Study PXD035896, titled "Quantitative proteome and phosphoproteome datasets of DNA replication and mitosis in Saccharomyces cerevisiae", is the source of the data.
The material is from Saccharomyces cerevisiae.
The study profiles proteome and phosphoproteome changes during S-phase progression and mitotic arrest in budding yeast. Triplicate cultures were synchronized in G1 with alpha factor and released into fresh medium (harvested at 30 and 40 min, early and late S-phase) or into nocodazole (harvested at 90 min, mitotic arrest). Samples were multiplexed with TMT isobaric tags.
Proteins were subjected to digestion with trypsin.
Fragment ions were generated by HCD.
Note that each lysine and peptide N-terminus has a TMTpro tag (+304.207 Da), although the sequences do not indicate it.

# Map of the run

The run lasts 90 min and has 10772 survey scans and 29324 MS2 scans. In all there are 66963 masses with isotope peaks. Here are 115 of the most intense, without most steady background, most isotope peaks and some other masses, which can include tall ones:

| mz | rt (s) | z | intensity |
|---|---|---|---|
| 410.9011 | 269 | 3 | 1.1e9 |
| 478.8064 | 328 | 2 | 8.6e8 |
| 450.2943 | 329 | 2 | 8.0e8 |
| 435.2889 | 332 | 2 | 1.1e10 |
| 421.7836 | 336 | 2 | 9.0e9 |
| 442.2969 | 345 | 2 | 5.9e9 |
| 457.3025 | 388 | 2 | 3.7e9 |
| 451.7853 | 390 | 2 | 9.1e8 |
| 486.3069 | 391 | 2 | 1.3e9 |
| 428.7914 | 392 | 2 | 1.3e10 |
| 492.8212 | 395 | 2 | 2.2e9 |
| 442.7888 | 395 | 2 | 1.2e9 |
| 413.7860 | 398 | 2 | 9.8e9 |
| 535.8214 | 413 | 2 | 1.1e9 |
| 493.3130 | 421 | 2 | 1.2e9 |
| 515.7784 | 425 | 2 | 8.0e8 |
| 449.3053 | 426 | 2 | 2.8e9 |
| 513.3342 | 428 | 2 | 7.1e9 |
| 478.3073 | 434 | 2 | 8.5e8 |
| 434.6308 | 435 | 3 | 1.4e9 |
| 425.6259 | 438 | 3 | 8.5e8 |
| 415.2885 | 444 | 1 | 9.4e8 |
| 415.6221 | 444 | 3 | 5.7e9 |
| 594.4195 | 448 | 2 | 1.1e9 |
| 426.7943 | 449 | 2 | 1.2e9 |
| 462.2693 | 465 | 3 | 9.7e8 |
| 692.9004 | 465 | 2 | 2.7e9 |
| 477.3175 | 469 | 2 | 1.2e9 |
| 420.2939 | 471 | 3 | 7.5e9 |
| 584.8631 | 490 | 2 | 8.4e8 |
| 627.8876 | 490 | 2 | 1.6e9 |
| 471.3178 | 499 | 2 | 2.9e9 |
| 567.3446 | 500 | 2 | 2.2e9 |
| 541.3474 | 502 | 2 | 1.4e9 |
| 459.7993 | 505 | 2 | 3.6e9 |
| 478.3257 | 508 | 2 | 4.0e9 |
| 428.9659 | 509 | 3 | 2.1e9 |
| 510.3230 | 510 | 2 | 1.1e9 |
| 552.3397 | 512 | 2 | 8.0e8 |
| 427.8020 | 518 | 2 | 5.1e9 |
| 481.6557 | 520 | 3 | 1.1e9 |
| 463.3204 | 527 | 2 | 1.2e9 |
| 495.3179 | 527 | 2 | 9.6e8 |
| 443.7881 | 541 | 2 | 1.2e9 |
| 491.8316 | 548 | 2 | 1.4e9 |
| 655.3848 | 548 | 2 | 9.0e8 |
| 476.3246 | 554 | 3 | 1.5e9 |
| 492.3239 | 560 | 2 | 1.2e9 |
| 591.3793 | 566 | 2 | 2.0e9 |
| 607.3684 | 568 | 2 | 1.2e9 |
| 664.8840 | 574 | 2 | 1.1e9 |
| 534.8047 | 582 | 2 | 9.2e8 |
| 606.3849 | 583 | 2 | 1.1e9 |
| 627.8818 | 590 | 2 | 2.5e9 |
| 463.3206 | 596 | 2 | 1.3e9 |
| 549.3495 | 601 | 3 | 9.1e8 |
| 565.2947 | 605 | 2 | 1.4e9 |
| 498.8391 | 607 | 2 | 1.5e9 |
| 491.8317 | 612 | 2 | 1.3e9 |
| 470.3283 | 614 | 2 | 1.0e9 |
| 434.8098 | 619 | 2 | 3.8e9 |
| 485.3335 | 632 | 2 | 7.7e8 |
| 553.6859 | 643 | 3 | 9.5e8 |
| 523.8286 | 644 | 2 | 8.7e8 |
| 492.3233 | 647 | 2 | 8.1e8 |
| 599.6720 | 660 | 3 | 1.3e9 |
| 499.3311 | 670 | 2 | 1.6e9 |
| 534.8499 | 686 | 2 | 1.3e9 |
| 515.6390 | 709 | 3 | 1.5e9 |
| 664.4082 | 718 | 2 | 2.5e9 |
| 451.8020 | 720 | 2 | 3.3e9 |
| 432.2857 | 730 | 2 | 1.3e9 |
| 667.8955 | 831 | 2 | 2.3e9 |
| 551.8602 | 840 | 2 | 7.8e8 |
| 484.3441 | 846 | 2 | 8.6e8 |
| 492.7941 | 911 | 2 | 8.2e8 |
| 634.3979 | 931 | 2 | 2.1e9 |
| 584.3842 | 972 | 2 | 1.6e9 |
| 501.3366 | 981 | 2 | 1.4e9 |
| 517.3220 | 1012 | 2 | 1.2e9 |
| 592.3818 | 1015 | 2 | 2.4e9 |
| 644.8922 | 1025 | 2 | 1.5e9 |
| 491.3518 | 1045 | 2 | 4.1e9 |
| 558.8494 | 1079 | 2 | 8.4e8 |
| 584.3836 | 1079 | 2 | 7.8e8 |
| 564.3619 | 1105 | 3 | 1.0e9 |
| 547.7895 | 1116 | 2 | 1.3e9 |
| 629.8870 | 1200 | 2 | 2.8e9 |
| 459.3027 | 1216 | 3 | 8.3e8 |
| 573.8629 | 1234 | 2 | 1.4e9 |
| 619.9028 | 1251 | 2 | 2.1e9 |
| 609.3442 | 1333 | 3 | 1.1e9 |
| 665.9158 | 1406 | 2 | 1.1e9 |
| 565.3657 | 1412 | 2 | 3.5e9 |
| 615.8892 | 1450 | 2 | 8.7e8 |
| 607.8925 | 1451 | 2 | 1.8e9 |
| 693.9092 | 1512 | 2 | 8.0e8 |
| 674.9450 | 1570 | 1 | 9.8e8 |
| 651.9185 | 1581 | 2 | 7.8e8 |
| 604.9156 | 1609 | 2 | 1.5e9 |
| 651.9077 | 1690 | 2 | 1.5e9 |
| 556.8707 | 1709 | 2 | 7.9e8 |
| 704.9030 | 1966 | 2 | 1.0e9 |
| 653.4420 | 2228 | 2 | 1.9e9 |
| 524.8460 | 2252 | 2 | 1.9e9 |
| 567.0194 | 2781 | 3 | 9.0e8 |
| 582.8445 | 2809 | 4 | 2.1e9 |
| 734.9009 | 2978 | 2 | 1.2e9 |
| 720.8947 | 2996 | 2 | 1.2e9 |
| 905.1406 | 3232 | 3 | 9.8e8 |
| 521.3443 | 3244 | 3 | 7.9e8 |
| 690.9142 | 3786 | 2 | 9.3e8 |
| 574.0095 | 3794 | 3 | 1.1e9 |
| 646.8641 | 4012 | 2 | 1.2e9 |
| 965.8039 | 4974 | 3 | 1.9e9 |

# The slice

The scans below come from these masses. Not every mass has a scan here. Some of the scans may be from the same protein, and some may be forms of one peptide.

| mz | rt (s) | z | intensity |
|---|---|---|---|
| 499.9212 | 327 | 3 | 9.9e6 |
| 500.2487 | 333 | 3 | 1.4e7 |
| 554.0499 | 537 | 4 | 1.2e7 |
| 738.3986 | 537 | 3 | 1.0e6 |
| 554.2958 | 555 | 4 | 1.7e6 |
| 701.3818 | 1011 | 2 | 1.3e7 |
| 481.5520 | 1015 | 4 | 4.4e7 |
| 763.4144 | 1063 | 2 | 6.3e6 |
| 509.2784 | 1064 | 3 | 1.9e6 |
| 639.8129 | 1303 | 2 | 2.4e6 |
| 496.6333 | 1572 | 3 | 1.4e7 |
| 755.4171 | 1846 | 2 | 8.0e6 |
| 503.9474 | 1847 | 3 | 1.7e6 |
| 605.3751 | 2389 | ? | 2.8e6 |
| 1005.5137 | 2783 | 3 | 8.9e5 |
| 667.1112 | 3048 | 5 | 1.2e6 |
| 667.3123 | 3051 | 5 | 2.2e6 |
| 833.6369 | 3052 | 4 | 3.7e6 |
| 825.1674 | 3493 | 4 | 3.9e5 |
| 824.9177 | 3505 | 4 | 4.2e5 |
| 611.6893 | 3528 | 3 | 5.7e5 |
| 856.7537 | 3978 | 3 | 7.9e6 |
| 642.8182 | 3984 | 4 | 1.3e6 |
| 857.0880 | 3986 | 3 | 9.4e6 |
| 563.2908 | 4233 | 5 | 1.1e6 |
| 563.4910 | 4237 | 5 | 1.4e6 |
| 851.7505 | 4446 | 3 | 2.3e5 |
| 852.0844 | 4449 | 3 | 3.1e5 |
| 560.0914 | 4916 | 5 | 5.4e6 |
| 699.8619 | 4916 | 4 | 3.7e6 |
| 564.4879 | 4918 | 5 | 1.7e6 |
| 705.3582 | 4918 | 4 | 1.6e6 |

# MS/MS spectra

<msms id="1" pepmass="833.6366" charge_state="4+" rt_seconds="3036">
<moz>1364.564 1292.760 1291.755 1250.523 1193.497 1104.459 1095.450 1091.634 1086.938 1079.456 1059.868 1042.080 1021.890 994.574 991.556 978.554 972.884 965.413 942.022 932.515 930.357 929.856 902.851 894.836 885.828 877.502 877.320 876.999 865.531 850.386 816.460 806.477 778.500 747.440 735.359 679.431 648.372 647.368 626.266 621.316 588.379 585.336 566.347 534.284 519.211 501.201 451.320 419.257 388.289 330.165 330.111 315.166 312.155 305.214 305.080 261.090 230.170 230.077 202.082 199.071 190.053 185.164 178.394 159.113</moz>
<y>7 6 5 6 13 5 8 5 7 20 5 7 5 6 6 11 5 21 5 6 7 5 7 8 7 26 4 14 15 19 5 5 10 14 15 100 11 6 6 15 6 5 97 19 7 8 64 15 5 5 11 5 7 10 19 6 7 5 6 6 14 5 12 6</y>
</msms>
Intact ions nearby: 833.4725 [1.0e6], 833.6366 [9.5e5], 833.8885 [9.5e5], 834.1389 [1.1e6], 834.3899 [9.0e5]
Possible peptides:
1. NDSNDDNNGNNNNDASNLMESVLDK, probability 99%
Source protein: ARS-binding factor 1 (ABF1, P14164)
Identified fragments:
int(SN) 202.082
int(ND) 230.077
int(ME) 261.090
intact tag 305.214
int(SNL) 315.166
b_1 419.257
y_1 451.320
b_2 534.284
y_2 566.347
b_3 621.316
y_3 679.431
b_4 735.359
y_4 778.500
b_5 850.386
y_5 865.531
b_6 965.413
y_6 994.574
b_7 1079.456
b_8 1193.497
b_9 1250.523
b_10 1364.564

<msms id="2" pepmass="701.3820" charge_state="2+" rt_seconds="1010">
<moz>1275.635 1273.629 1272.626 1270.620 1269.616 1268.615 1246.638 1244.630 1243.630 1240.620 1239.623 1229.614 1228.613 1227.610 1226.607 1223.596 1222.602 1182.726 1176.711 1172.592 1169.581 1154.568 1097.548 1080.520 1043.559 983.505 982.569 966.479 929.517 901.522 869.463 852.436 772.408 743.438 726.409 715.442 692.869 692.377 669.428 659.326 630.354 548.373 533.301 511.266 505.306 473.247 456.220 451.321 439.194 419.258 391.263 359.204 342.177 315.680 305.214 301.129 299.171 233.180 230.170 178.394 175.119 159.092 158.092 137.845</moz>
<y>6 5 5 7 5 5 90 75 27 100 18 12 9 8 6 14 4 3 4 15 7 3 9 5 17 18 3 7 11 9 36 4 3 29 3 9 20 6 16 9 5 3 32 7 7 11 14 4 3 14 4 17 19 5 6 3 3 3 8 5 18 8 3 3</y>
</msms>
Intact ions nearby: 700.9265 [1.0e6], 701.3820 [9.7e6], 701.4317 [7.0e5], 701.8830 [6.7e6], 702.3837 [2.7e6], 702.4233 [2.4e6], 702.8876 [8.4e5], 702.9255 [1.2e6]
Possible peptides:
1. NNPLWNPSR, probability 99%
Source protein: Large ribosomal subunit protein bL31m (MRPL36, P36531)
Identified fragments:
y_1-NH3 158.092
imm(W) 159.092
y_1 175.119
intact tag 305.214
y_3-NH3 342.177
y_3 359.204
a_1 391.263
b_1 419.258
y_4-NH3 456.220
y_4 473.247
a_2 505.306
int(NPLW) 511.266
b_2 533.301
b_3 630.354
y_5 659.326
prec-H2O^2 692.377
prec-NH3^2 692.869
a_4 715.442
b_4-NH3 726.409
b_4 743.438
y_6 772.408
y_7-NH3 852.436
y_7 869.463
a_5 901.522
b_5 929.517
y_8-NH3 966.479
y_8 983.505
b_6 1043.559

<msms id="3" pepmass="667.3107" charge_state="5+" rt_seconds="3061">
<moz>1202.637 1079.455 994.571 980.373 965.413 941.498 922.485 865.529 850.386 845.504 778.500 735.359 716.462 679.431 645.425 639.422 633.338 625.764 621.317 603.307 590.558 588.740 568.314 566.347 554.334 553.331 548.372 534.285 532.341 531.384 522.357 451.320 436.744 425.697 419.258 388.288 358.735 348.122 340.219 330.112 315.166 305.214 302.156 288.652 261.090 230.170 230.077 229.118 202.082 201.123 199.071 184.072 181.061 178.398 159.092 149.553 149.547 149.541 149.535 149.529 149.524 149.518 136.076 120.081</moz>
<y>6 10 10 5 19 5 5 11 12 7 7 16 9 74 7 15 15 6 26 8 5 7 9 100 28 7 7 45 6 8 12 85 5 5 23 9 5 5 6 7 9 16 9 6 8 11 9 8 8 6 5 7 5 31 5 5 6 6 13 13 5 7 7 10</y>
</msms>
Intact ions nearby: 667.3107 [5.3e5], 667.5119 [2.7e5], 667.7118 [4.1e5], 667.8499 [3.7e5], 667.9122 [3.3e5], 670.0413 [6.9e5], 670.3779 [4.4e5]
Possible peptides:
1. NDSNDDNNGNNNNDASNLMESVLDK as its M+1 isotope, probability 90%
Source protein: ARS-binding factor 1 (ABF1, P14164)
Identified fragments:
int(SN-H2O) 184.072
int(LD-CO) 201.123
int(SN) 202.082
int(LD) 229.118
int(ND) 230.077
int(ME) 261.090
intact tag 305.214
int(SNL) 315.166
int(MES-H2O) 330.112
y_3^2 340.219
int(MES) 348.122
b_1 419.258
y_1 451.320
b_2 534.285
y_2 566.347
b_3-H2O 603.307
b_3 621.317
y_3 679.431
b_4 735.359
y_4 778.500
b_5 850.386
y_5 865.529
b_6 965.413
y_6 994.571
b_7 1079.455

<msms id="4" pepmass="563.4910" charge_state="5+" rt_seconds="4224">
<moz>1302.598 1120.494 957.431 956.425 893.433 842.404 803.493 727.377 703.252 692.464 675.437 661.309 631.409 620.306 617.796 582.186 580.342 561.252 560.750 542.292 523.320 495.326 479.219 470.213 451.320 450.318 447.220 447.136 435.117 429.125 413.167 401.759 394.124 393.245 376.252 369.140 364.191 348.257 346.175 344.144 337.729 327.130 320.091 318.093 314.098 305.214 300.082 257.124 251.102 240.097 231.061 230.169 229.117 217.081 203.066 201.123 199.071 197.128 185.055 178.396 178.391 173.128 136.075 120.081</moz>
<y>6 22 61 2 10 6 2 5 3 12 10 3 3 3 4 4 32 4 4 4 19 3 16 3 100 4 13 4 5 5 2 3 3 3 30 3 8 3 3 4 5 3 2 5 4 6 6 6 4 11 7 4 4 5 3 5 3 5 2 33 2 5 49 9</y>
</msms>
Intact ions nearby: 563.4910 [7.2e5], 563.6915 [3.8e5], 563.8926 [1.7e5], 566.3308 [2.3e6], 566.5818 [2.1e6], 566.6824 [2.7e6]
Possible peptides:
1. AFGM(+15.99)DDYLSLLDDSEQQIK as its M+1 isotope, probability 99%
Source protein: Large ribosomal subunit protein bL31m (MRPL36, P36531)
Identified fragments:
imm(F) 120.081
imm(Y) 136.075
int(LS-CO) 173.128
int(DS-H2O) 185.055
int(SE-H2O) 199.071
int(LS) 201.123
int(DS) 203.066
int(SE) 217.081
int(LD) 229.117
int(DD) 231.061
int(QQ) 257.124
int(DDS-H2O) 300.082
intact tag 305.214
int(DDS) 318.093
int(GM(+15.99)D) 320.091
int(LDD) 344.144
a_1 348.257
b_1 376.252
int(DDY) 394.124
int(GM(+15.99)DD) 435.117
int(DDSE) 447.136
y_1 451.320
a_2 495.326
b_2 523.320
b_3 580.342
y_3-NH3 675.437
y_3 692.464
b_4 727.377
y_4-NH3 803.493
b_5 842.404
b_6-CH4SO 893.433
b_6 957.431
b_7 1120.494
b_9-H2O 1302.598

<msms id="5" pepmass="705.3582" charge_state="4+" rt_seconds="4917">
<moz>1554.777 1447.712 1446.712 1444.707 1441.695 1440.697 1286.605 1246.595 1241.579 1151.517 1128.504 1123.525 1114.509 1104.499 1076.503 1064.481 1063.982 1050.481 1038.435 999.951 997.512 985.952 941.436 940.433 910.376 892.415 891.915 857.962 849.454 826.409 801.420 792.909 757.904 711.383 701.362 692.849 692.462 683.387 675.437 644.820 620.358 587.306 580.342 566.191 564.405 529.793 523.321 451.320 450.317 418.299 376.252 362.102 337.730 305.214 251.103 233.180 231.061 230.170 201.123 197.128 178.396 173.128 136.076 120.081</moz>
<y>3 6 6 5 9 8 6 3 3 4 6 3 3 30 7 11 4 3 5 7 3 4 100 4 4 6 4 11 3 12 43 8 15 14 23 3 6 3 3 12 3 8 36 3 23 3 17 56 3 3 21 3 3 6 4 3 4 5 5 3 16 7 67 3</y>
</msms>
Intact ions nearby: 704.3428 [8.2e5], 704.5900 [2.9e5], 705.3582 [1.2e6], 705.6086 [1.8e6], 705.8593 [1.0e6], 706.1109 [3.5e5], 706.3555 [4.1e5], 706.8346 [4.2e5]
Possible peptides:
1. AFGMDDYLSLLDDSEQQIK, carrying a sodium ion in place of a proton (+21.982 Da) at an undetermined site, probability 90%
Source protein: Large ribosomal subunit protein bL31m (MRPL36, P36531)
Identified fragments:
imm(F) 120.081
imm(Y) 136.076
int(LS-CO) 173.128
int(LS) 201.123
int(DD) 231.061
intact tag 305.214
int(MDD) 362.102
b_1 376.252
y_1 451.320
b_2 523.321
y_2 564.405
b_3 580.342
y_7^2 587.306
y_8^2 644.820
y_3-NH3 675.437
a_4 683.387
y_3 692.462
y_9-NH3^2 692.849
y_9^2 701.362
b_4 711.383
y_10^2 757.904
y_11-NH3^2 792.909
y_11^2 801.420
b_5 826.409
y_12-NH3^2 849.454
y_12^2 857.962
b_6 941.436
a_7 1076.503
b_7 1104.499
b_9-H2O 1286.605

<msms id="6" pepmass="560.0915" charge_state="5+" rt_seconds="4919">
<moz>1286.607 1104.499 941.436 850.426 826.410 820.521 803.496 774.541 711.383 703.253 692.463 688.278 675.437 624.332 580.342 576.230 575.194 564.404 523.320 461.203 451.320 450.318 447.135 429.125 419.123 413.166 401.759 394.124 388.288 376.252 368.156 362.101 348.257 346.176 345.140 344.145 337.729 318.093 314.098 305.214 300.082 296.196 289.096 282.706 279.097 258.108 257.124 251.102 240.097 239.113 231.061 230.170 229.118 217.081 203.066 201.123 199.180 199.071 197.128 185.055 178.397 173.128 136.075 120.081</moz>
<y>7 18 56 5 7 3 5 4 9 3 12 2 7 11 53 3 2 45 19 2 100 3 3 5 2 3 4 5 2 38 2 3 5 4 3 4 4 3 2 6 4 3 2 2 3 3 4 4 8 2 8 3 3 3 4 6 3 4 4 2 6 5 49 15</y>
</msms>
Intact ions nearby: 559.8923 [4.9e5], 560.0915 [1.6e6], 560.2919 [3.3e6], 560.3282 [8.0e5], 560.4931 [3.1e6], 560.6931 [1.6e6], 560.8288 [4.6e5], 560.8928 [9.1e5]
Compared with scan 5, the neutral mass is about 21.98 Da lighter. The peaks in common include scan 5's b_3, b_4, b_5, b_6, b_7, y_1, y_2 and y_3.
Possible peptides:
1. AFGMDDYLSLLDDSEQQIK, probability 99%
Source protein: Large ribosomal subunit protein bL31m (MRPL36, P36531)
Identified fragments:
imm(F) 120.081
imm(Y) 136.075
int(LS-CO) 173.128
int(DS-H2O) 185.055
int(SE-H2O) 199.071
int(LS) 201.123
int(DS) 203.066
int(SE) 217.081
int(LD) 229.118
int(DD) 231.061
int(EQ-H2O) 240.097
int(DY-CO) 251.102
int(QQ) 257.124
int(EQ) 258.108
int(DY) 279.097
y_2^2 282.706
int(DDS-H2O) 300.082
intact tag 305.214
int(DDS) 318.093
int(LDD) 344.145
int(SEQ) 345.140
a_1 348.257
int(MDD) 362.101
b_1 376.252
int(DDY) 394.124
int(GMDD) 419.123
int(DDSE) 447.135
y_1 451.320
b_2 523.320
y_2 564.404
b_3 580.342
y_3-NH3 675.437
y_3 692.463
b_4 711.383
y_4-NH3 803.496
y_4 820.521
b_5 826.410
b_6 941.436
b_7 1104.499
b_9-H2O 1286.607

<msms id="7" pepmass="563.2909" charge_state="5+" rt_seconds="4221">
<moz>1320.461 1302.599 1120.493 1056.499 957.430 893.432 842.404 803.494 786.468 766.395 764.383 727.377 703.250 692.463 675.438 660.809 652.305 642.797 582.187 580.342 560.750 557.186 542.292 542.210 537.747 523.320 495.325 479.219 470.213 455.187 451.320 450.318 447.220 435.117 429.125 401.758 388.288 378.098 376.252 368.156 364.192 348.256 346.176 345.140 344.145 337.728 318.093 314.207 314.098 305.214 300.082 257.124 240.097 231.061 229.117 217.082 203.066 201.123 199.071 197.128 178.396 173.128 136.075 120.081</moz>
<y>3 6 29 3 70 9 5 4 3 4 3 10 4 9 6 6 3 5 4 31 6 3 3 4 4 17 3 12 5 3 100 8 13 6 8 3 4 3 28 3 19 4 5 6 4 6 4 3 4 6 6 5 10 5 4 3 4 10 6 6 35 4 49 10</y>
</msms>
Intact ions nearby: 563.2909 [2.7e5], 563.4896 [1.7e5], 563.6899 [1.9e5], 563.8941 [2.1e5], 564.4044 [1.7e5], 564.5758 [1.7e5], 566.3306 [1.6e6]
Compared with scan 6, this peptide measures about 16.00 Da heavier. The peaks in common include that scan's b_1, b_2, b_3, y_1 and y_3. Shifted by that mass: that scan's b_4 to 727.377, b_5 to 842.404, b_6 to 957.430, b_7 to 1120.493.
Possible peptides:
1. AFGM(+15.99)DDYLSLLDDSEQQIK, probability 99%
Source protein: Large ribosomal subunit protein bL31m (MRPL36, P36531)
Identified fragments:
imm(F) 120.081
imm(Y) 136.075
int(LS-CO) 173.128
int(SE-H2O) 199.071
int(LS) 201.123
int(DS) 203.066
int(SE) 217.082
int(LD) 229.117
int(DD) 231.061
int(QQ) 257.124
int(DDS-H2O) 300.082
intact tag 305.214
int(LSL) 314.207
int(DDS) 318.093
int(LDD) 344.145
int(SEQ) 345.140
a_1 348.256
b_1 376.252
int(M(+15.99)DD) 378.098
int(GM(+15.99)DD) 435.117
y_1 451.320
a_2 495.325
b_2 523.320
b_3 580.342
y_3-NH3 675.438
y_3 692.463
b_4 727.377
y_4-NH3 803.494
b_5 842.404
b_6-CH4SO 893.432
b_6 957.430
b_7-CH4SO 1056.499
b_7 1120.493
b_9-H2O 1302.599

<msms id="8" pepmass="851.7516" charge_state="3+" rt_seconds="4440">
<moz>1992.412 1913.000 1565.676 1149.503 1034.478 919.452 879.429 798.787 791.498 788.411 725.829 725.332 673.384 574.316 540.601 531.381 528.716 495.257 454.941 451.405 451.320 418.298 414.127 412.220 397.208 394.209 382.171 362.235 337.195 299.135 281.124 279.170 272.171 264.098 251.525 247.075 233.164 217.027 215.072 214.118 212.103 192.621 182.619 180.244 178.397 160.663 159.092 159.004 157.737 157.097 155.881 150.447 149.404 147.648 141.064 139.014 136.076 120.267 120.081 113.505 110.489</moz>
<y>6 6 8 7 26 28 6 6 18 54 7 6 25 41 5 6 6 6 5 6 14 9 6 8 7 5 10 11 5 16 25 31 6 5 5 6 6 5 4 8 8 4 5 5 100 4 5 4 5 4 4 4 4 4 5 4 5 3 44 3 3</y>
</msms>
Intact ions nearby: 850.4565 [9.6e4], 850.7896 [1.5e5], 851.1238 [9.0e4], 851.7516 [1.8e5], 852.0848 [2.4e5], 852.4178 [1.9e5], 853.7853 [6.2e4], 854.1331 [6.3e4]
Possible peptides:
1. GPDVDMDN(+0.98)SNVDVVTPNSIFI, probability 80%
2. something else, probability 20%
Source protein: Translation machinery-associated protein 17 (TMA17, Q12513), if the peptide is right
Identified fragments:
imm(F) 120.081
y_2 279.170
int(PNS-H2O) 281.124
int(PNS) 299.135
b_1 362.235
int(VTPN) 412.220
b_3 574.316
b_4 673.384
b_5 788.411
b_6 919.452
b_7 1034.478
b_8 1149.503

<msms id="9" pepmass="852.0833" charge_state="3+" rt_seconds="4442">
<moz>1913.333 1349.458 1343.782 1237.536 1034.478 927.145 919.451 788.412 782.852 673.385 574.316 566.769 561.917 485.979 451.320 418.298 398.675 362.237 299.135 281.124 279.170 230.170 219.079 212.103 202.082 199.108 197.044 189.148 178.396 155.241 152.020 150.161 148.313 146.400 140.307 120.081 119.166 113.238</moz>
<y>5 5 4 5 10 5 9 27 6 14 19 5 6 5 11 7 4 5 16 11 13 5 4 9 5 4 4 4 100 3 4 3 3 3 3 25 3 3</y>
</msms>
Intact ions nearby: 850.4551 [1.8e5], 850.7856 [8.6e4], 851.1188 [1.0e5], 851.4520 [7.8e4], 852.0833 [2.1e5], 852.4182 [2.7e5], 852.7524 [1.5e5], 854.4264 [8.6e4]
Possible peptides:
1. GPDVDMDNSN(+0.98)VDVVTPNSIFI as its M+1 isotope, probability 40%
2. GPDVDMDN(+0.98)SNVDVVTPNSIFI as its M+1 isotope, probability 30%
3. GPDVDMDNSNVDVVTPN(+0.98)SIFI as its M+1 isotope, probability 20%
Source protein: Translation machinery-associated protein 17 (TMA17, Q12513)
Identified fragments (first sequence):
imm(F) 120.081
y_2 279.170
int(PNS-H2O) 281.124
int(PNS) 299.135
b_1 362.237
b_3 574.316
b_4 673.385
b_5 788.412
b_6 919.451
b_7 1034.478

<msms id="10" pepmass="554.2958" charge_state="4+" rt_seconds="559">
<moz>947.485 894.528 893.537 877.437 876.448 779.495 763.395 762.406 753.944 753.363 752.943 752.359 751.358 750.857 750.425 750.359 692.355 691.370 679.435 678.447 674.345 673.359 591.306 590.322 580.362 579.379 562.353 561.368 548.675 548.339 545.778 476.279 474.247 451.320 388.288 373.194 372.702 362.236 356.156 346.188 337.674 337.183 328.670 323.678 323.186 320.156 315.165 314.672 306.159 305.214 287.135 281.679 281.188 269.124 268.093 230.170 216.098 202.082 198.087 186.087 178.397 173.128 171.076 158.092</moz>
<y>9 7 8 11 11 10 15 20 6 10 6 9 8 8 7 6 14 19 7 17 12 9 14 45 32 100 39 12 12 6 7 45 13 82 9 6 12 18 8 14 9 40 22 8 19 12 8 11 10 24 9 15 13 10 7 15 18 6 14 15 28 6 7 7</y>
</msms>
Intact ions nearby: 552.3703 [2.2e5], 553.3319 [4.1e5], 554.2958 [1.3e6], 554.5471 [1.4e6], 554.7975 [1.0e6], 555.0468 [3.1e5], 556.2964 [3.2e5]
Possible peptides:
1. GNNTANATN(+0.98)SANTVQK, probability 65%
2. GNNTANATNSAN(+0.98)TVQK, probability 25%
Source protein: Suppressor protein STM1 (STM1, P39015)
Identified fragments (first sequence):
int(AN-CO) 158.092
int(AN) 186.087
int(NT-H2O) 198.087
int(NT) 216.098
int(NTA-H2O) 269.124
y_2-NH3^2 281.679
int(NTA) 287.135
intact tag 305.214
int(NTV) 315.165
b_1 362.236
y_1 451.320
b_2 476.279
y_2-H2O 561.368
y_2-NH3 562.353
y_2 579.379
b_3 590.322
b_4-H2O 673.359
b_4-NH3 674.345
y_3 678.447
b_4 691.370
b_5 762.406
y_4 779.495
b_6 876.448
y_5 893.537
b_7 947.485

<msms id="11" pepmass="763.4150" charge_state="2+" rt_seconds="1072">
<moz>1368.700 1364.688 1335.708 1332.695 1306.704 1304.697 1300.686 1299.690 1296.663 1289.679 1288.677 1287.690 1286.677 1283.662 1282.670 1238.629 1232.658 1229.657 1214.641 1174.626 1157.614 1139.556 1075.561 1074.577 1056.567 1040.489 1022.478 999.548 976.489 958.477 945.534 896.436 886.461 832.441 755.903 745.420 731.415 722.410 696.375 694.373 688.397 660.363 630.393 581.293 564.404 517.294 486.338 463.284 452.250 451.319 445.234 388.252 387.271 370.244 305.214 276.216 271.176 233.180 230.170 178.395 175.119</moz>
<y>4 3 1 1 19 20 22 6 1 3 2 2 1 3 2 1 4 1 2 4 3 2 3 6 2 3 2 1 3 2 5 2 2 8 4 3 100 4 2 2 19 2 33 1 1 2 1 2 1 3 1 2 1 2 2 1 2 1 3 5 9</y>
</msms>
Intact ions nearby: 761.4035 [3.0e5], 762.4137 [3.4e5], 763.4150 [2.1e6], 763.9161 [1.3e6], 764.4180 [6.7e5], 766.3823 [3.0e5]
Possible peptides:
1. M(+15.99)ELSDGSVVIR, probability 99%
Source protein: Large ribosomal subunit protein bL31m (MRPL36, P36531)
Identified fragments:
y_1 175.119
y_2-NH3 271.176
intact tag 305.214
y_3-NH3 370.244
y_3 387.271
b_1 452.250
y_4 486.338
b_2-CH4SO 517.294
b_2 581.293
y_6 630.393
b_3 694.373
prec-CH4SO^2 731.415
y_7 745.420
b_5-CH4SO 832.441
b_5 896.436
y_9 945.534
b_7-CH4SO 976.489
b_7-H2O 1022.478
b_7 1040.489
y_10-H2O 1056.567
y_10 1074.577
b_8-CH4SO 1075.561
b_8 1139.556
b_9-CH4SO 1174.626
b_9 1238.629

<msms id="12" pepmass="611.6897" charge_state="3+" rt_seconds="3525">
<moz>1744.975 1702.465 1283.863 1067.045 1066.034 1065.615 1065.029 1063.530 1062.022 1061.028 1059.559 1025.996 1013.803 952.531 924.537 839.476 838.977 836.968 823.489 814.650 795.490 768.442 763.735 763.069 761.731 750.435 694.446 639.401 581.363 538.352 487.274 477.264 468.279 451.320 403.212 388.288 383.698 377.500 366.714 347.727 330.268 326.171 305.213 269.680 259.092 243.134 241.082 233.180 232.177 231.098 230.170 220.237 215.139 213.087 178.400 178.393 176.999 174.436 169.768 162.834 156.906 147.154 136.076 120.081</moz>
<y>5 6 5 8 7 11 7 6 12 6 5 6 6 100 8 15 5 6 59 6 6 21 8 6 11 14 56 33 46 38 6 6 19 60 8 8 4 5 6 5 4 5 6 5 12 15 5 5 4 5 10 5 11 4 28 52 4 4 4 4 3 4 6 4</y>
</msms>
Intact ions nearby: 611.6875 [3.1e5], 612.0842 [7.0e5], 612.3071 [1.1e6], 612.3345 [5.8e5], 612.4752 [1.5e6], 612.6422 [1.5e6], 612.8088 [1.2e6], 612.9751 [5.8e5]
Possible peptides:
1. YLLEELETSK, probability 99%
Source protein: Protein-lysine N-methyltransferase EFM3 (EFM3, P47163)
Identified fragments:
imm(Y) 136.076
int(ET-H2O) 213.087
int(LE-CO) 215.139
int(ET) 231.098
int(EE-H2O) 241.082
int(LE) 243.134
int(EE) 259.092
y_2^2 269.680
intact tag 305.213
y_1 451.320
b_1 468.279
y_2 538.352
b_2 581.363
y_3 639.401
b_3 694.446
y_4-H2O 750.435
y_4 768.442
a_4 795.490
b_4 823.489
a_5 924.537
b_5 952.531
b_6 1065.615

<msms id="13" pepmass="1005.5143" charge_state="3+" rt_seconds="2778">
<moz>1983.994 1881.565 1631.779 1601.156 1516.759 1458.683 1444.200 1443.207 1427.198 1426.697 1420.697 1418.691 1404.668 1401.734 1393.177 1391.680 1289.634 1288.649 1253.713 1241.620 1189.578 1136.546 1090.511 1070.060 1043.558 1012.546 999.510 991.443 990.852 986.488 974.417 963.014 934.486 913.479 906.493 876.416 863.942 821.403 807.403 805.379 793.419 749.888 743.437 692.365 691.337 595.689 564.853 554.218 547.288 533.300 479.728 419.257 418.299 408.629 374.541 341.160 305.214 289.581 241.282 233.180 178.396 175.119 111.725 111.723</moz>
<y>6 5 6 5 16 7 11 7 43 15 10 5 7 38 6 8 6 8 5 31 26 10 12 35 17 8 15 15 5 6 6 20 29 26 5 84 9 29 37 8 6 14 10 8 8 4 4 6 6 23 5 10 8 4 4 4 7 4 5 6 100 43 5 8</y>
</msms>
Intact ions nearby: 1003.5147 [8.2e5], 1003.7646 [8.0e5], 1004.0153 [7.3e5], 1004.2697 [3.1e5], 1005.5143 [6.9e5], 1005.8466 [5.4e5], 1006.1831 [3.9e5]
Against scan 2, this peptide measures about 1612.77 Da heavier. Recurring here: that scan's b_1, b_2, b_4, b_6 and y_1.
Possible peptides:
1. NNPLWNPSRDDLVVVDANSGGSLDR, probability 99%
Source protein: Large ribosomal subunit protein bL31m (MRPL36, P36531)
Identified fragments:
y_1 175.119
intact tag 305.214
b_1 419.257
b_2 533.300
y_5 547.288
y_7 691.337
b_4 743.437
b_10^2 749.888
y_8 805.379
b_11^2 807.403
b_12^2 863.942
y_9 876.416
b_13^2 913.479
b_14^2 963.014
y_10-NH3 974.417
y_19^2 986.488
y_10 991.443
prec-H2O^3 999.510
b_15^2 1012.546
b_6 1043.558
b_16^2 1070.060
y_11 1090.511
y_21^2 1136.546
y_12 1189.578
y_23^2 1241.620
y_13 1288.649
y_24-H2O^2 1289.634
y_14 1401.734
b_24^2 1420.697
y_15 1516.759
y_16 1631.779

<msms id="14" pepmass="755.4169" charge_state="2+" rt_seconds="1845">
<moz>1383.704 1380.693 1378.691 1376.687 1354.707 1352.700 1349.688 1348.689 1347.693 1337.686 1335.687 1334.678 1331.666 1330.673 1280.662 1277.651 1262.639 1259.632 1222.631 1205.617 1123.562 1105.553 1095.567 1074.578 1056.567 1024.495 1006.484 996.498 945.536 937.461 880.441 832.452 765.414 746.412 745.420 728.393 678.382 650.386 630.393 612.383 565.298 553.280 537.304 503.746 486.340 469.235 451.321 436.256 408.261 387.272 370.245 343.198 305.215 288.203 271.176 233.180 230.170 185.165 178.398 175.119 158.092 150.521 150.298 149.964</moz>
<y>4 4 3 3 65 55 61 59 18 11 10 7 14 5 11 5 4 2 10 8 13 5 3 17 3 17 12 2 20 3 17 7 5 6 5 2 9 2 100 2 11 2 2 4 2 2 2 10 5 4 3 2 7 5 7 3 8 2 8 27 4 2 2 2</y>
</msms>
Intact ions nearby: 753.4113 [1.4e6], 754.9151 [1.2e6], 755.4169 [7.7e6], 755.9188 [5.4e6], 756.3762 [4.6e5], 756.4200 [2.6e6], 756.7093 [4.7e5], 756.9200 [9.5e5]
Compared with scan 11, the neutral mass is about 16.00 Da lighter. Recurring here: scan 11's y_1, y_3, y_4, y_6, y_7, y_9 and y_10. Moved by the same mass: that scan's b_1 to 436.256, b_2 to 565.298, b_3 to 678.382, b_5 to 880.441, b_7 to 1024.495.
Possible peptides:
1. MELSDGSVVIR, probability 99%
Source protein: Large ribosomal subunit protein bL31m (MRPL36, P36531)
Identified fragments:
y_1-NH3 158.092
y_1 175.119
y_2-NH3 271.176
y_2 288.203
intact tag 305.215
int(GSVV) 343.198
y_3-NH3 370.245
y_3 387.272
a_1 408.261
b_1 436.256
y_4 486.340
a_2 537.304
b_2 565.298
y_6-H2O 612.383
y_6 630.393
a_3 650.386
b_3 678.382
y_7-NH3 728.393
y_7 745.420
prec-H2O^2 746.412
b_4 765.414
y_8 832.452
b_5 880.441
b_6 937.461
y_9 945.536
a_7 996.498
b_7-H2O 1006.484
b_7 1024.495
y_10-H2O 1056.567
y_10 1074.578
a_8 1095.567
b_8-H2O 1105.553
b_8 1123.562
b_9 1222.631

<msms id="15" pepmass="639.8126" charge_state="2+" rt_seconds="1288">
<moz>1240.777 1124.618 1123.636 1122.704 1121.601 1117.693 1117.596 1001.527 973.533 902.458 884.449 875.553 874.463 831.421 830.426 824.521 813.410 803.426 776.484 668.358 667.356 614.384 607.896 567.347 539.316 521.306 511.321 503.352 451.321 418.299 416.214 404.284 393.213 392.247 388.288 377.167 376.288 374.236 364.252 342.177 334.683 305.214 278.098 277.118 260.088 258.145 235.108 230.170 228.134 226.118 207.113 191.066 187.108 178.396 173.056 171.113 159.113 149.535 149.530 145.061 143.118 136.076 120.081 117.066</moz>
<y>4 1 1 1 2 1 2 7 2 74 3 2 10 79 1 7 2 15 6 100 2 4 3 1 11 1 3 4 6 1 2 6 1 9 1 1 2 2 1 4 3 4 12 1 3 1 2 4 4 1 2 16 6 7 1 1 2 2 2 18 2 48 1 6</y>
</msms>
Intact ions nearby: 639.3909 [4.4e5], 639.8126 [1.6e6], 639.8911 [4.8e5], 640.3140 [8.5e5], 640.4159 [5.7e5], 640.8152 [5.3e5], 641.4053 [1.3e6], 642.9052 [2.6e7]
Possible peptides:
1. SFEYAVSGD, probability 99%
Source protein: Uncharacterized protein YMR295C (YMR295C, Q03559)
Identified fragments:
int(SG-CO) 117.066
imm(F) 120.081
imm(Y) 136.076
int(AV-CO) 143.118
int(SG) 145.061
int(VS-CO) 159.113
int(AV) 171.113
y_2-H2O 173.056
int(VS) 187.108
y_2 191.066
int(YA-CO) 207.113
int(YA) 235.108
int(AVS) 258.145
y_3-H2O 260.088
int(FE) 277.118
y_3 278.098
intact tag 305.214
a_1 364.252
y_4 377.167
b_1 392.247
a_2 511.321
b_2-H2O 521.306
b_2 539.316
b_3 668.358
a_4 803.426
b_4-H2O 813.410
b_4 831.421
a_5 874.463
b_5-H2O 884.449
b_5 902.458
a_6 973.533
b_6 1001.527

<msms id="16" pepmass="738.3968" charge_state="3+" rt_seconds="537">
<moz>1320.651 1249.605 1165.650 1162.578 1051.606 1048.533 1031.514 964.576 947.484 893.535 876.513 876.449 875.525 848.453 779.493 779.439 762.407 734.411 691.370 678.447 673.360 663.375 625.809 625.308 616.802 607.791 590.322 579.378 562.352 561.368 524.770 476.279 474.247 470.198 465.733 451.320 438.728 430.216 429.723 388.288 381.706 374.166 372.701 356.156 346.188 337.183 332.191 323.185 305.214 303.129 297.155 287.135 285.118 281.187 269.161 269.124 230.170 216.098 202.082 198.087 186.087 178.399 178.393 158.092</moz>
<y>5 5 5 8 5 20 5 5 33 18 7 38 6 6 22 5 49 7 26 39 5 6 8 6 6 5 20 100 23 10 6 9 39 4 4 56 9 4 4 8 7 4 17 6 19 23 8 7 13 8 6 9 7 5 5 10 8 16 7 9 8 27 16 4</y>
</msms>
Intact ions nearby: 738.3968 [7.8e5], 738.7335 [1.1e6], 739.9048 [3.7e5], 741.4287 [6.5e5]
Possible peptides:
1. GNNTANATNSANTVQK, probability 99%
Source protein: Suppressor protein STM1 (STM1, P39015)
Identified fragments:
int(AN-CO) 158.092
int(AN) 186.087
int(NT-H2O) 198.087
int(NS) 202.082
int(NT) 216.098
int(NTA-H2O) 269.124
int(TNS-H2O) 285.118
int(NTA) 287.135
int(TNS) 303.129
intact tag 305.214
int(ATNS) 374.166
y_1 451.320
b_2 476.279
y_2-H2O 561.368
y_2-NH3 562.352
y_2 579.378
b_3 590.322
a_4 663.375
b_4-H2O 673.360
y_3 678.447
b_4 691.370
a_5 734.411
b_5 762.407
y_4 779.493
a_6 848.453
y_5-H2O 875.525
b_6 876.449
y_5-NH3 876.513
y_5 893.535
b_7 947.484
y_6 964.576
b_8-NH3 1031.514
b_8 1048.533
y_7 1051.606
b_9 1162.578
y_8 1165.650
b_10 1249.605
b_11 1320.651

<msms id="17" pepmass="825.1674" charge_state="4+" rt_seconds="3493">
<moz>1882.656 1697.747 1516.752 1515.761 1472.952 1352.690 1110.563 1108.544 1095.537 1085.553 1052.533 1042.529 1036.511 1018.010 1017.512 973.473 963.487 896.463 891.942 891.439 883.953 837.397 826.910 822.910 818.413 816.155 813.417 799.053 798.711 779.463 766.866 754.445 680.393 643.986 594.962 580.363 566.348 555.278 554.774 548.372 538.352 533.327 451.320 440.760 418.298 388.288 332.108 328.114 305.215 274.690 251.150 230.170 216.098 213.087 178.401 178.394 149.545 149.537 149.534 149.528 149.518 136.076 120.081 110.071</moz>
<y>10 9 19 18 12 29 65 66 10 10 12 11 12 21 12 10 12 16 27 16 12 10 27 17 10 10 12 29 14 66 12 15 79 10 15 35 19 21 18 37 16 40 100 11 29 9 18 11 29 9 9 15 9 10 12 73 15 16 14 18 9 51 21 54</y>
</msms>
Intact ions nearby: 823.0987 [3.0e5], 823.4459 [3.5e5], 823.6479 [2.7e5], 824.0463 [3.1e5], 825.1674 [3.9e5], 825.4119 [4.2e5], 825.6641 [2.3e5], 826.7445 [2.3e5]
Possible peptides:
1. LDFVTDDLEYHLANTHPDDTNDK as its M+1 isotope, probability 80%
2. LDFVTDDLEYHLAN(+0.98)THPDDTNDK, probability 10%
Source protein: ARS-binding factor 1 (ABF1, P14164)
Identified fragments (first sequence):
imm(H) 110.071
imm(F) 120.081
imm(Y) 136.076
int(PD) 213.087
int(NT) 216.098
int(HL) 251.150
intact tag 305.215
int(PDD) 328.114
int(TDD) 332.108
b_1 418.298
y_1 451.320
b_2 533.327
y_7^2 554.774
y_7^2 M+1 555.278
y_2 566.348
b_3 680.393
b_4 779.463
y_12^2 822.910
b_11^2 826.910
y_13^2 891.439
y_13^2 M+1 891.942
y_5 896.463
b_15-H2O^2 1017.512
b_15-NH3^2 1018.010
y_7 1108.544
b_7 1110.563
b_9 1352.690
b_10 1515.761
b_10 M+1 1516.752

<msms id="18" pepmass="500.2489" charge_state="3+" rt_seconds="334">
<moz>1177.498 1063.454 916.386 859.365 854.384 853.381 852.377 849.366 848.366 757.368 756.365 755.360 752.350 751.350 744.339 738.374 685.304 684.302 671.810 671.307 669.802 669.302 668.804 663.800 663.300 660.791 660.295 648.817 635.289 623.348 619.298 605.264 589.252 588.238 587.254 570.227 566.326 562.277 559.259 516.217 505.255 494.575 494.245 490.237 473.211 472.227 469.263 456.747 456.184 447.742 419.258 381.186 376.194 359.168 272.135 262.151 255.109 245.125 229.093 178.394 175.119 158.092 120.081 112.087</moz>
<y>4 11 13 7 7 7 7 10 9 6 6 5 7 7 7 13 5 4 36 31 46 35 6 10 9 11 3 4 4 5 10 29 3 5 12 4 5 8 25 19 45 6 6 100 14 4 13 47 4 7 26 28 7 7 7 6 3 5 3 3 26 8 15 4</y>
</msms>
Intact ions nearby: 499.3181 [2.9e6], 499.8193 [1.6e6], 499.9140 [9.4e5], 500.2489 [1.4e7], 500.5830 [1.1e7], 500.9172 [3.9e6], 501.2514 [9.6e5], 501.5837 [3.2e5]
Possible peptides:
1. NFGDRN(+0.98)NNSR, probability 99%
Source protein: Suppressor protein STM1 (STM1, P39015)
Identified fragments:
imm(R-NH3) 112.087
imm(F) 120.081
y_1-NH3 158.092
y_1 175.119
int(NN) 229.093
y_2-NH3 245.125
y_2 262.151
int(DR) 272.135
y_3-NH3 359.168
y_3 376.194
y_6^2 381.186
b_1 419.258
b_5^2 447.742
y_4-H2O 472.227
y_4-NH3 473.211
y_4 490.237
prec-H2O^3 494.245
prec-NH3^3 494.575
b_6^2 505.255
b_7^2 562.277
b_2 566.326
y_5-H2O 587.254
y_5-NH3 588.238
y_5 605.264
b_8^2 619.298
b_3 623.348
b_4 738.374
y_6-NH3 744.339
y_7-NH3 859.365
y_8-NH3 916.386
y_9-NH3 1063.454

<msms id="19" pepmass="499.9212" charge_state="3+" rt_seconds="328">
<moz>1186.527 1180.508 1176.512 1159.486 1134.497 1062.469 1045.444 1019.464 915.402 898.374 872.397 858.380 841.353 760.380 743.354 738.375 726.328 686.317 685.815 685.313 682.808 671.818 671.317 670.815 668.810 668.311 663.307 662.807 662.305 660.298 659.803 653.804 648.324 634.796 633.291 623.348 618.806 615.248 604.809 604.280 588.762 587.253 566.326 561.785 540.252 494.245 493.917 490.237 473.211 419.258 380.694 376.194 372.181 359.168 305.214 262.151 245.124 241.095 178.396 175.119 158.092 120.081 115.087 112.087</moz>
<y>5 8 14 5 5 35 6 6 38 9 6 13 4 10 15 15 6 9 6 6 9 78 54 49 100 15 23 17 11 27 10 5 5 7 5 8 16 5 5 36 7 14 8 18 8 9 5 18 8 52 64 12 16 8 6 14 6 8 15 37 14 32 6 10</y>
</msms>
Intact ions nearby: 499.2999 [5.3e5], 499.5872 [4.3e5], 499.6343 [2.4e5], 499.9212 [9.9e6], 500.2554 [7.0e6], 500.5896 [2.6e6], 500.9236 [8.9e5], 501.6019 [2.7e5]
Against scan 18, this peptide measures about 0.98 Da lighter. Recurring here: that scan's b_1, b_2, b_3, b_4, y_1, y_2, y_3 and y_4. Moved by the same mass, divided by the ion's charge: scan 18's b_7^2 to 561.785, b_8^2 to 618.806, y_5 to 604.280, y_6^2 to 380.694.
Possible peptides:
1. NFGDRNNNSR, probability 99%
Source protein: Suppressor protein STM1 (STM1, P39015)
Identified fragments:
imm(R-NH3) 112.087
imm(F) 120.081
y_1-NH3 158.092
y_1 175.119
y_2-NH3 245.124
y_2 262.151
intact tag 305.214
y_3-NH3 359.168
y_6-NH3^2 372.181
y_3 376.194
y_6^2 380.694
b_1 419.258
y_4-NH3 473.211
y_4 490.237
prec-H2O^3 493.917
prec-NH3^3 494.245
y_9^2 540.252
b_7^2 561.785
b_2 566.326
y_5-NH3 587.253
y_5 604.280
b_8^2 618.806
b_3 623.348
b_9-NH3^2 653.804
b_4 738.375
y_6-NH3 743.354
y_6 760.380
y_7-NH3 858.380
y_8-NH3 915.402
y_9-NH3 1062.469

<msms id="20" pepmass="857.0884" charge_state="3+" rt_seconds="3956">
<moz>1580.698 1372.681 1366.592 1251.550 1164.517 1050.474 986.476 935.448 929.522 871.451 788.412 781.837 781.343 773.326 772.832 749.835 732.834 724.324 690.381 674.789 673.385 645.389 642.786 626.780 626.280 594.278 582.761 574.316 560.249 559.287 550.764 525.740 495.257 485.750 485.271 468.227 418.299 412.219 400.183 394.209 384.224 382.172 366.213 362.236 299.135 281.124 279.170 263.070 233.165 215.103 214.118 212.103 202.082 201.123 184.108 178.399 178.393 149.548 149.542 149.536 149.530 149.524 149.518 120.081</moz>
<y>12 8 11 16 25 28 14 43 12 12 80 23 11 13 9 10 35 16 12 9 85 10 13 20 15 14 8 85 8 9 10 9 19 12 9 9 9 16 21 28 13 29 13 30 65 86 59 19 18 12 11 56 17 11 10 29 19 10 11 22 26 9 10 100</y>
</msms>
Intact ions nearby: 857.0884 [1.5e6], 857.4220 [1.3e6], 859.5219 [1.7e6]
Possible peptides:
1. GPDVDM(+15.99)DNSNVDVVTPNSIFI as its M+1 isotope, probability 99%
Source protein: Translation machinery-associated protein 17 (TMA17, Q12513)
Identified fragments:
imm(F) 120.081
y_2 279.170
int(PNS-H2O) 281.124
int(PNS) 299.135
b_1 362.236
int(TPNS) 400.183
int(VTPN) 412.219
int(PNSIF) 559.287
b_3 574.316
a_4 645.389
b_4 673.385
y_6 690.381
b_5 788.412
b_6-CH4SO 871.451
b_6 935.448
b_7-CH4SO 986.476
b_7 1050.474
b_8 1164.517
b_9 1251.550

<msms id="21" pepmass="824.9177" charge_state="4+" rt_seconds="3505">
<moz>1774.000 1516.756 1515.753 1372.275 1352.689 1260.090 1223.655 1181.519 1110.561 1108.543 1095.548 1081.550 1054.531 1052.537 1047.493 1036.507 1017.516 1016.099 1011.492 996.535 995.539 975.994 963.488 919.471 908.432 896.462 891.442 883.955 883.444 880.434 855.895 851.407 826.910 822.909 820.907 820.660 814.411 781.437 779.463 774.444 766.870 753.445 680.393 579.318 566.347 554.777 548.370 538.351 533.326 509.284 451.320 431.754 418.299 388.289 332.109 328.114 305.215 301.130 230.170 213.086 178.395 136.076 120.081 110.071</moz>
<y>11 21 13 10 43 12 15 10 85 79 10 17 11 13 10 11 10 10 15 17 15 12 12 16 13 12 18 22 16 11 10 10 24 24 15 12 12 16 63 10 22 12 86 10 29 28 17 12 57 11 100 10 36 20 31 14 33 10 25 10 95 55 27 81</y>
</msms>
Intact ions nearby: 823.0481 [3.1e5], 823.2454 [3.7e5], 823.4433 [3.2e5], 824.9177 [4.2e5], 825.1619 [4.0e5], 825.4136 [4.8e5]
Possible peptides:
1. LDFVTDDLEYHLANTHPDDTNDK, probability 90%
Source protein: ARS-binding factor 1 (ABF1, P14164)
Identified fragments:
imm(H) 110.071
imm(F) 120.081
imm(Y) 136.076
int(PD) 213.086
int(YH) 301.130
intact tag 305.215
int(PDD) 328.114
int(TDD) 332.109
b_1 418.299
y_1 451.320
b_2 533.326
y_7^2 554.777
y_2 566.347
b_3 680.393
b_4 779.463
y_4 781.437
prec-NH3^4 820.660
prec-NH3^4 M+1 820.907
y_12^2 822.909
b_11^2 826.910
b_12^2 883.444
y_13^2 891.442
y_5 896.462
b_14^2 975.994
b_6 995.539
b_6 M+1 996.535
y_6 1011.492
b_15-H2O^2 1017.516
y_7 1108.543
b_7 1110.561
b_8 1223.655
b_9 1352.689
b_10 1515.753
b_10 M+1 1516.756

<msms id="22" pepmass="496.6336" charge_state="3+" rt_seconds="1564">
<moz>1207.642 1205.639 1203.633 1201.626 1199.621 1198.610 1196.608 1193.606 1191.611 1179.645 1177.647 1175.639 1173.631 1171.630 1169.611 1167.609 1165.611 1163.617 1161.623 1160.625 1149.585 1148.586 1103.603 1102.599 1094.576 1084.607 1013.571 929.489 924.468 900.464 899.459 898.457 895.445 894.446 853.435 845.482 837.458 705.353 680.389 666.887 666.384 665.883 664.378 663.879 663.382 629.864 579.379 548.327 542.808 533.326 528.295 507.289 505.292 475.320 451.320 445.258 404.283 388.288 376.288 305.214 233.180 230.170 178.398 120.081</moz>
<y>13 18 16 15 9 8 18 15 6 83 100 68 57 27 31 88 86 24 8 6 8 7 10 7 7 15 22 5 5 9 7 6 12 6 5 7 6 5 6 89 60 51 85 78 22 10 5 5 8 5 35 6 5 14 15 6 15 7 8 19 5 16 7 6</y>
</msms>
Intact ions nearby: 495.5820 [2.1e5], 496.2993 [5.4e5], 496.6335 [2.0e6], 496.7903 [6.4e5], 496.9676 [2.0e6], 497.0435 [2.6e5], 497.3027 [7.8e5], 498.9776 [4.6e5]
Possible peptides: none found

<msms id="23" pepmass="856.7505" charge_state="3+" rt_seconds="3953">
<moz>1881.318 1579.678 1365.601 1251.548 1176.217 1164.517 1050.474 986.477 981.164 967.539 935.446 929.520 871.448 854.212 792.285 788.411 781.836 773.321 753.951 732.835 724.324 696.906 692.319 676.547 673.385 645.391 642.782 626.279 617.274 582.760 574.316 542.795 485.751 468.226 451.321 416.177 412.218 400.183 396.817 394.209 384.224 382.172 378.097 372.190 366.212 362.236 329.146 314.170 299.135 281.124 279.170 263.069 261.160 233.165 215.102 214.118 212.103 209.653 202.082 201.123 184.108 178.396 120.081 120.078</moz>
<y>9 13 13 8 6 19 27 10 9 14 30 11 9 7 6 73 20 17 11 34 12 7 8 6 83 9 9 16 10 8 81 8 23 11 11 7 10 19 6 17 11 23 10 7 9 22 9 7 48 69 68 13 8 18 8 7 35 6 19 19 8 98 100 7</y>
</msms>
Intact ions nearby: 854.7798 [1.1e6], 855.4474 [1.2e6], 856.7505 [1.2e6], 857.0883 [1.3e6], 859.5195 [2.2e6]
Possible peptides:
1. GPDVDM(+15.99)DNSNVDVVTPNSIFI, probability 99%
Source protein: Translation machinery-associated protein 17 (TMA17, Q12513)
Identified fragments:
imm(F) 120.081
int(PN-CO) 184.108
int(VT) 201.123
int(NS) 202.082
int(PN) 212.103
int(NV) 214.118
int(DV) 215.102
y_2-H2O 261.160
int(DM(+15.99)) 263.069
y_2 279.170
int(PNS-H2O) 281.124
int(PNS) 299.135
int(VDV) 314.170
int(NVD) 329.146
b_1 362.236
int(DM(+15.99)D) 378.097
int(TPNS) 400.183
int(VTPN) 412.218
int(SNVD) 416.177
b_3 574.316
a_4 645.391
b_4 673.385
b_5 788.411
b_6-CH4SO 871.448
b_6 935.446
b_7-CH4SO 986.477
b_7 1050.474
b_8 1164.517
b_9 1251.548
b_10 1365.601
b_12 1579.678

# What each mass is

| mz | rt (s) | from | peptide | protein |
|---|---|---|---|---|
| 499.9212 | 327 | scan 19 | NFGDRNNNSR | STM1 |
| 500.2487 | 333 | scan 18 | NFGDRN(+0.98)NNSR | STM1 |
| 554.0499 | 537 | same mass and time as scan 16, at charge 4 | GNNTANATNSANTVQK | STM1 |
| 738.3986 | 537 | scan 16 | GNNTANATNSANTVQK | STM1 |
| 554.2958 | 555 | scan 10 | GNNTANATN(+0.98)SANTVQK (uncertain) | STM1 |
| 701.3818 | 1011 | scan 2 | NNPLWNPSR | MRPL36 |
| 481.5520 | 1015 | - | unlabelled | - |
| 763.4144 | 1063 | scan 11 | M(+15.99)ELSDGSVVIR | MRPL36 |
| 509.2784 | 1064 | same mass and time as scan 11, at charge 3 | M(+15.99)ELSDGSVVIR | MRPL36 |
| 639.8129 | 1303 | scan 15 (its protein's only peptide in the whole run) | SFEYAVSGD | YMR295C (rests on one peptide) |
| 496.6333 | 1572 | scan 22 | unlabelled | - |
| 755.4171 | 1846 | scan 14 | MELSDGSVVIR | MRPL36 |
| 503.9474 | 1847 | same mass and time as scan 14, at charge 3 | MELSDGSVVIR | MRPL36 |
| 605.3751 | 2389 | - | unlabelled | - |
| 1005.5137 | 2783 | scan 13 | NNPLWNPSRDDLVVVDANSGGSLDR | MRPL36 |
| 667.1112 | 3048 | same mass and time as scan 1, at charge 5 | NDSNDDNNGNNNNDASNLMESVLDK | ABF1 |
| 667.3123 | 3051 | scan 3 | NDSNDDNNGNNNNDASNLMESVLDK as its M+1 isotope | ABF1 |
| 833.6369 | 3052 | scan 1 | NDSNDDNNGNNNNDASNLMESVLDK | ABF1 |
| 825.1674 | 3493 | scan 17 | LDFVTDDLEYHLANTHPDDTNDK as its M+1 isotope (uncertain) | ABF1 |
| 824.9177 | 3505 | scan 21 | LDFVTDDLEYHLANTHPDDTNDK | ABF1 |
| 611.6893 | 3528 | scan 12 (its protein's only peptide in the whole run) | YLLEELETSK | EFM3 (rests on one peptide) |
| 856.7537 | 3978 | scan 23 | GPDVDM(+15.99)DNSNVDVVTPNSIFI | TMA17 |
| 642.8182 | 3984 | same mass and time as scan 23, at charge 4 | GPDVDM(+15.99)DNSNVDVVTPNSIFI | TMA17 |
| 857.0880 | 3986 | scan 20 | GPDVDM(+15.99)DNSNVDVVTPNSIFI as its M+1 isotope | TMA17 |
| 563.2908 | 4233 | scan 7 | AFGM(+15.99)DDYLSLLDDSEQQIK | MRPL36 |
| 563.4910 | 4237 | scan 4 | AFGM(+15.99)DDYLSLLDDSEQQIK as its M+1 isotope | MRPL36 |
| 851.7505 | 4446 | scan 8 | GPDVDMDN(+0.98)SNVDVVTPNSIFI (uncertain) | TMA17, if the peptide is right |
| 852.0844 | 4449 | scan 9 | GPDVDMDNSN(+0.98)VDVVTPNSIFI as its M+1 isotope (uncertain) | TMA17 |
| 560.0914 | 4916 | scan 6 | AFGMDDYLSLLDDSEQQIK | MRPL36 |
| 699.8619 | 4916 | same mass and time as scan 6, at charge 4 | AFGMDDYLSLLDDSEQQIK | MRPL36 |
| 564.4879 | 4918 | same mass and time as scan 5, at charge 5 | AFGMDDYLSLLDDSEQQIK + a sodium ion in place of a proton (+21.982 Da) (site open) | MRPL36 |
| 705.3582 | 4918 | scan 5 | AFGMDDYLSLLDDSEQQIK and a sodium ion in place of a proton (+21.982 Da), position not fixed by the fragments | MRPL36 |

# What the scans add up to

- Scans 1, 3, 17 and 21: 2 peptides of ARS-binding factor 1 (ABF1, P14164). These scans cover residues 134-156 and 494-518 of its 731 residues.
- Scans 2, 4, 5, 6, 7, 11, 13 and 14: 4 peptides of Large ribosomal subunit protein bL31m (MRPL36, P36531). These scans cover residues 49-59, 76-100 and 147-165 of its 177 residues.
- Scans 10, 16, 18 and 19: 2 peptides of Suppressor protein STM1 (STM1, P39015). These scans cover residues 221-230 and 245-260 of its 273 residues.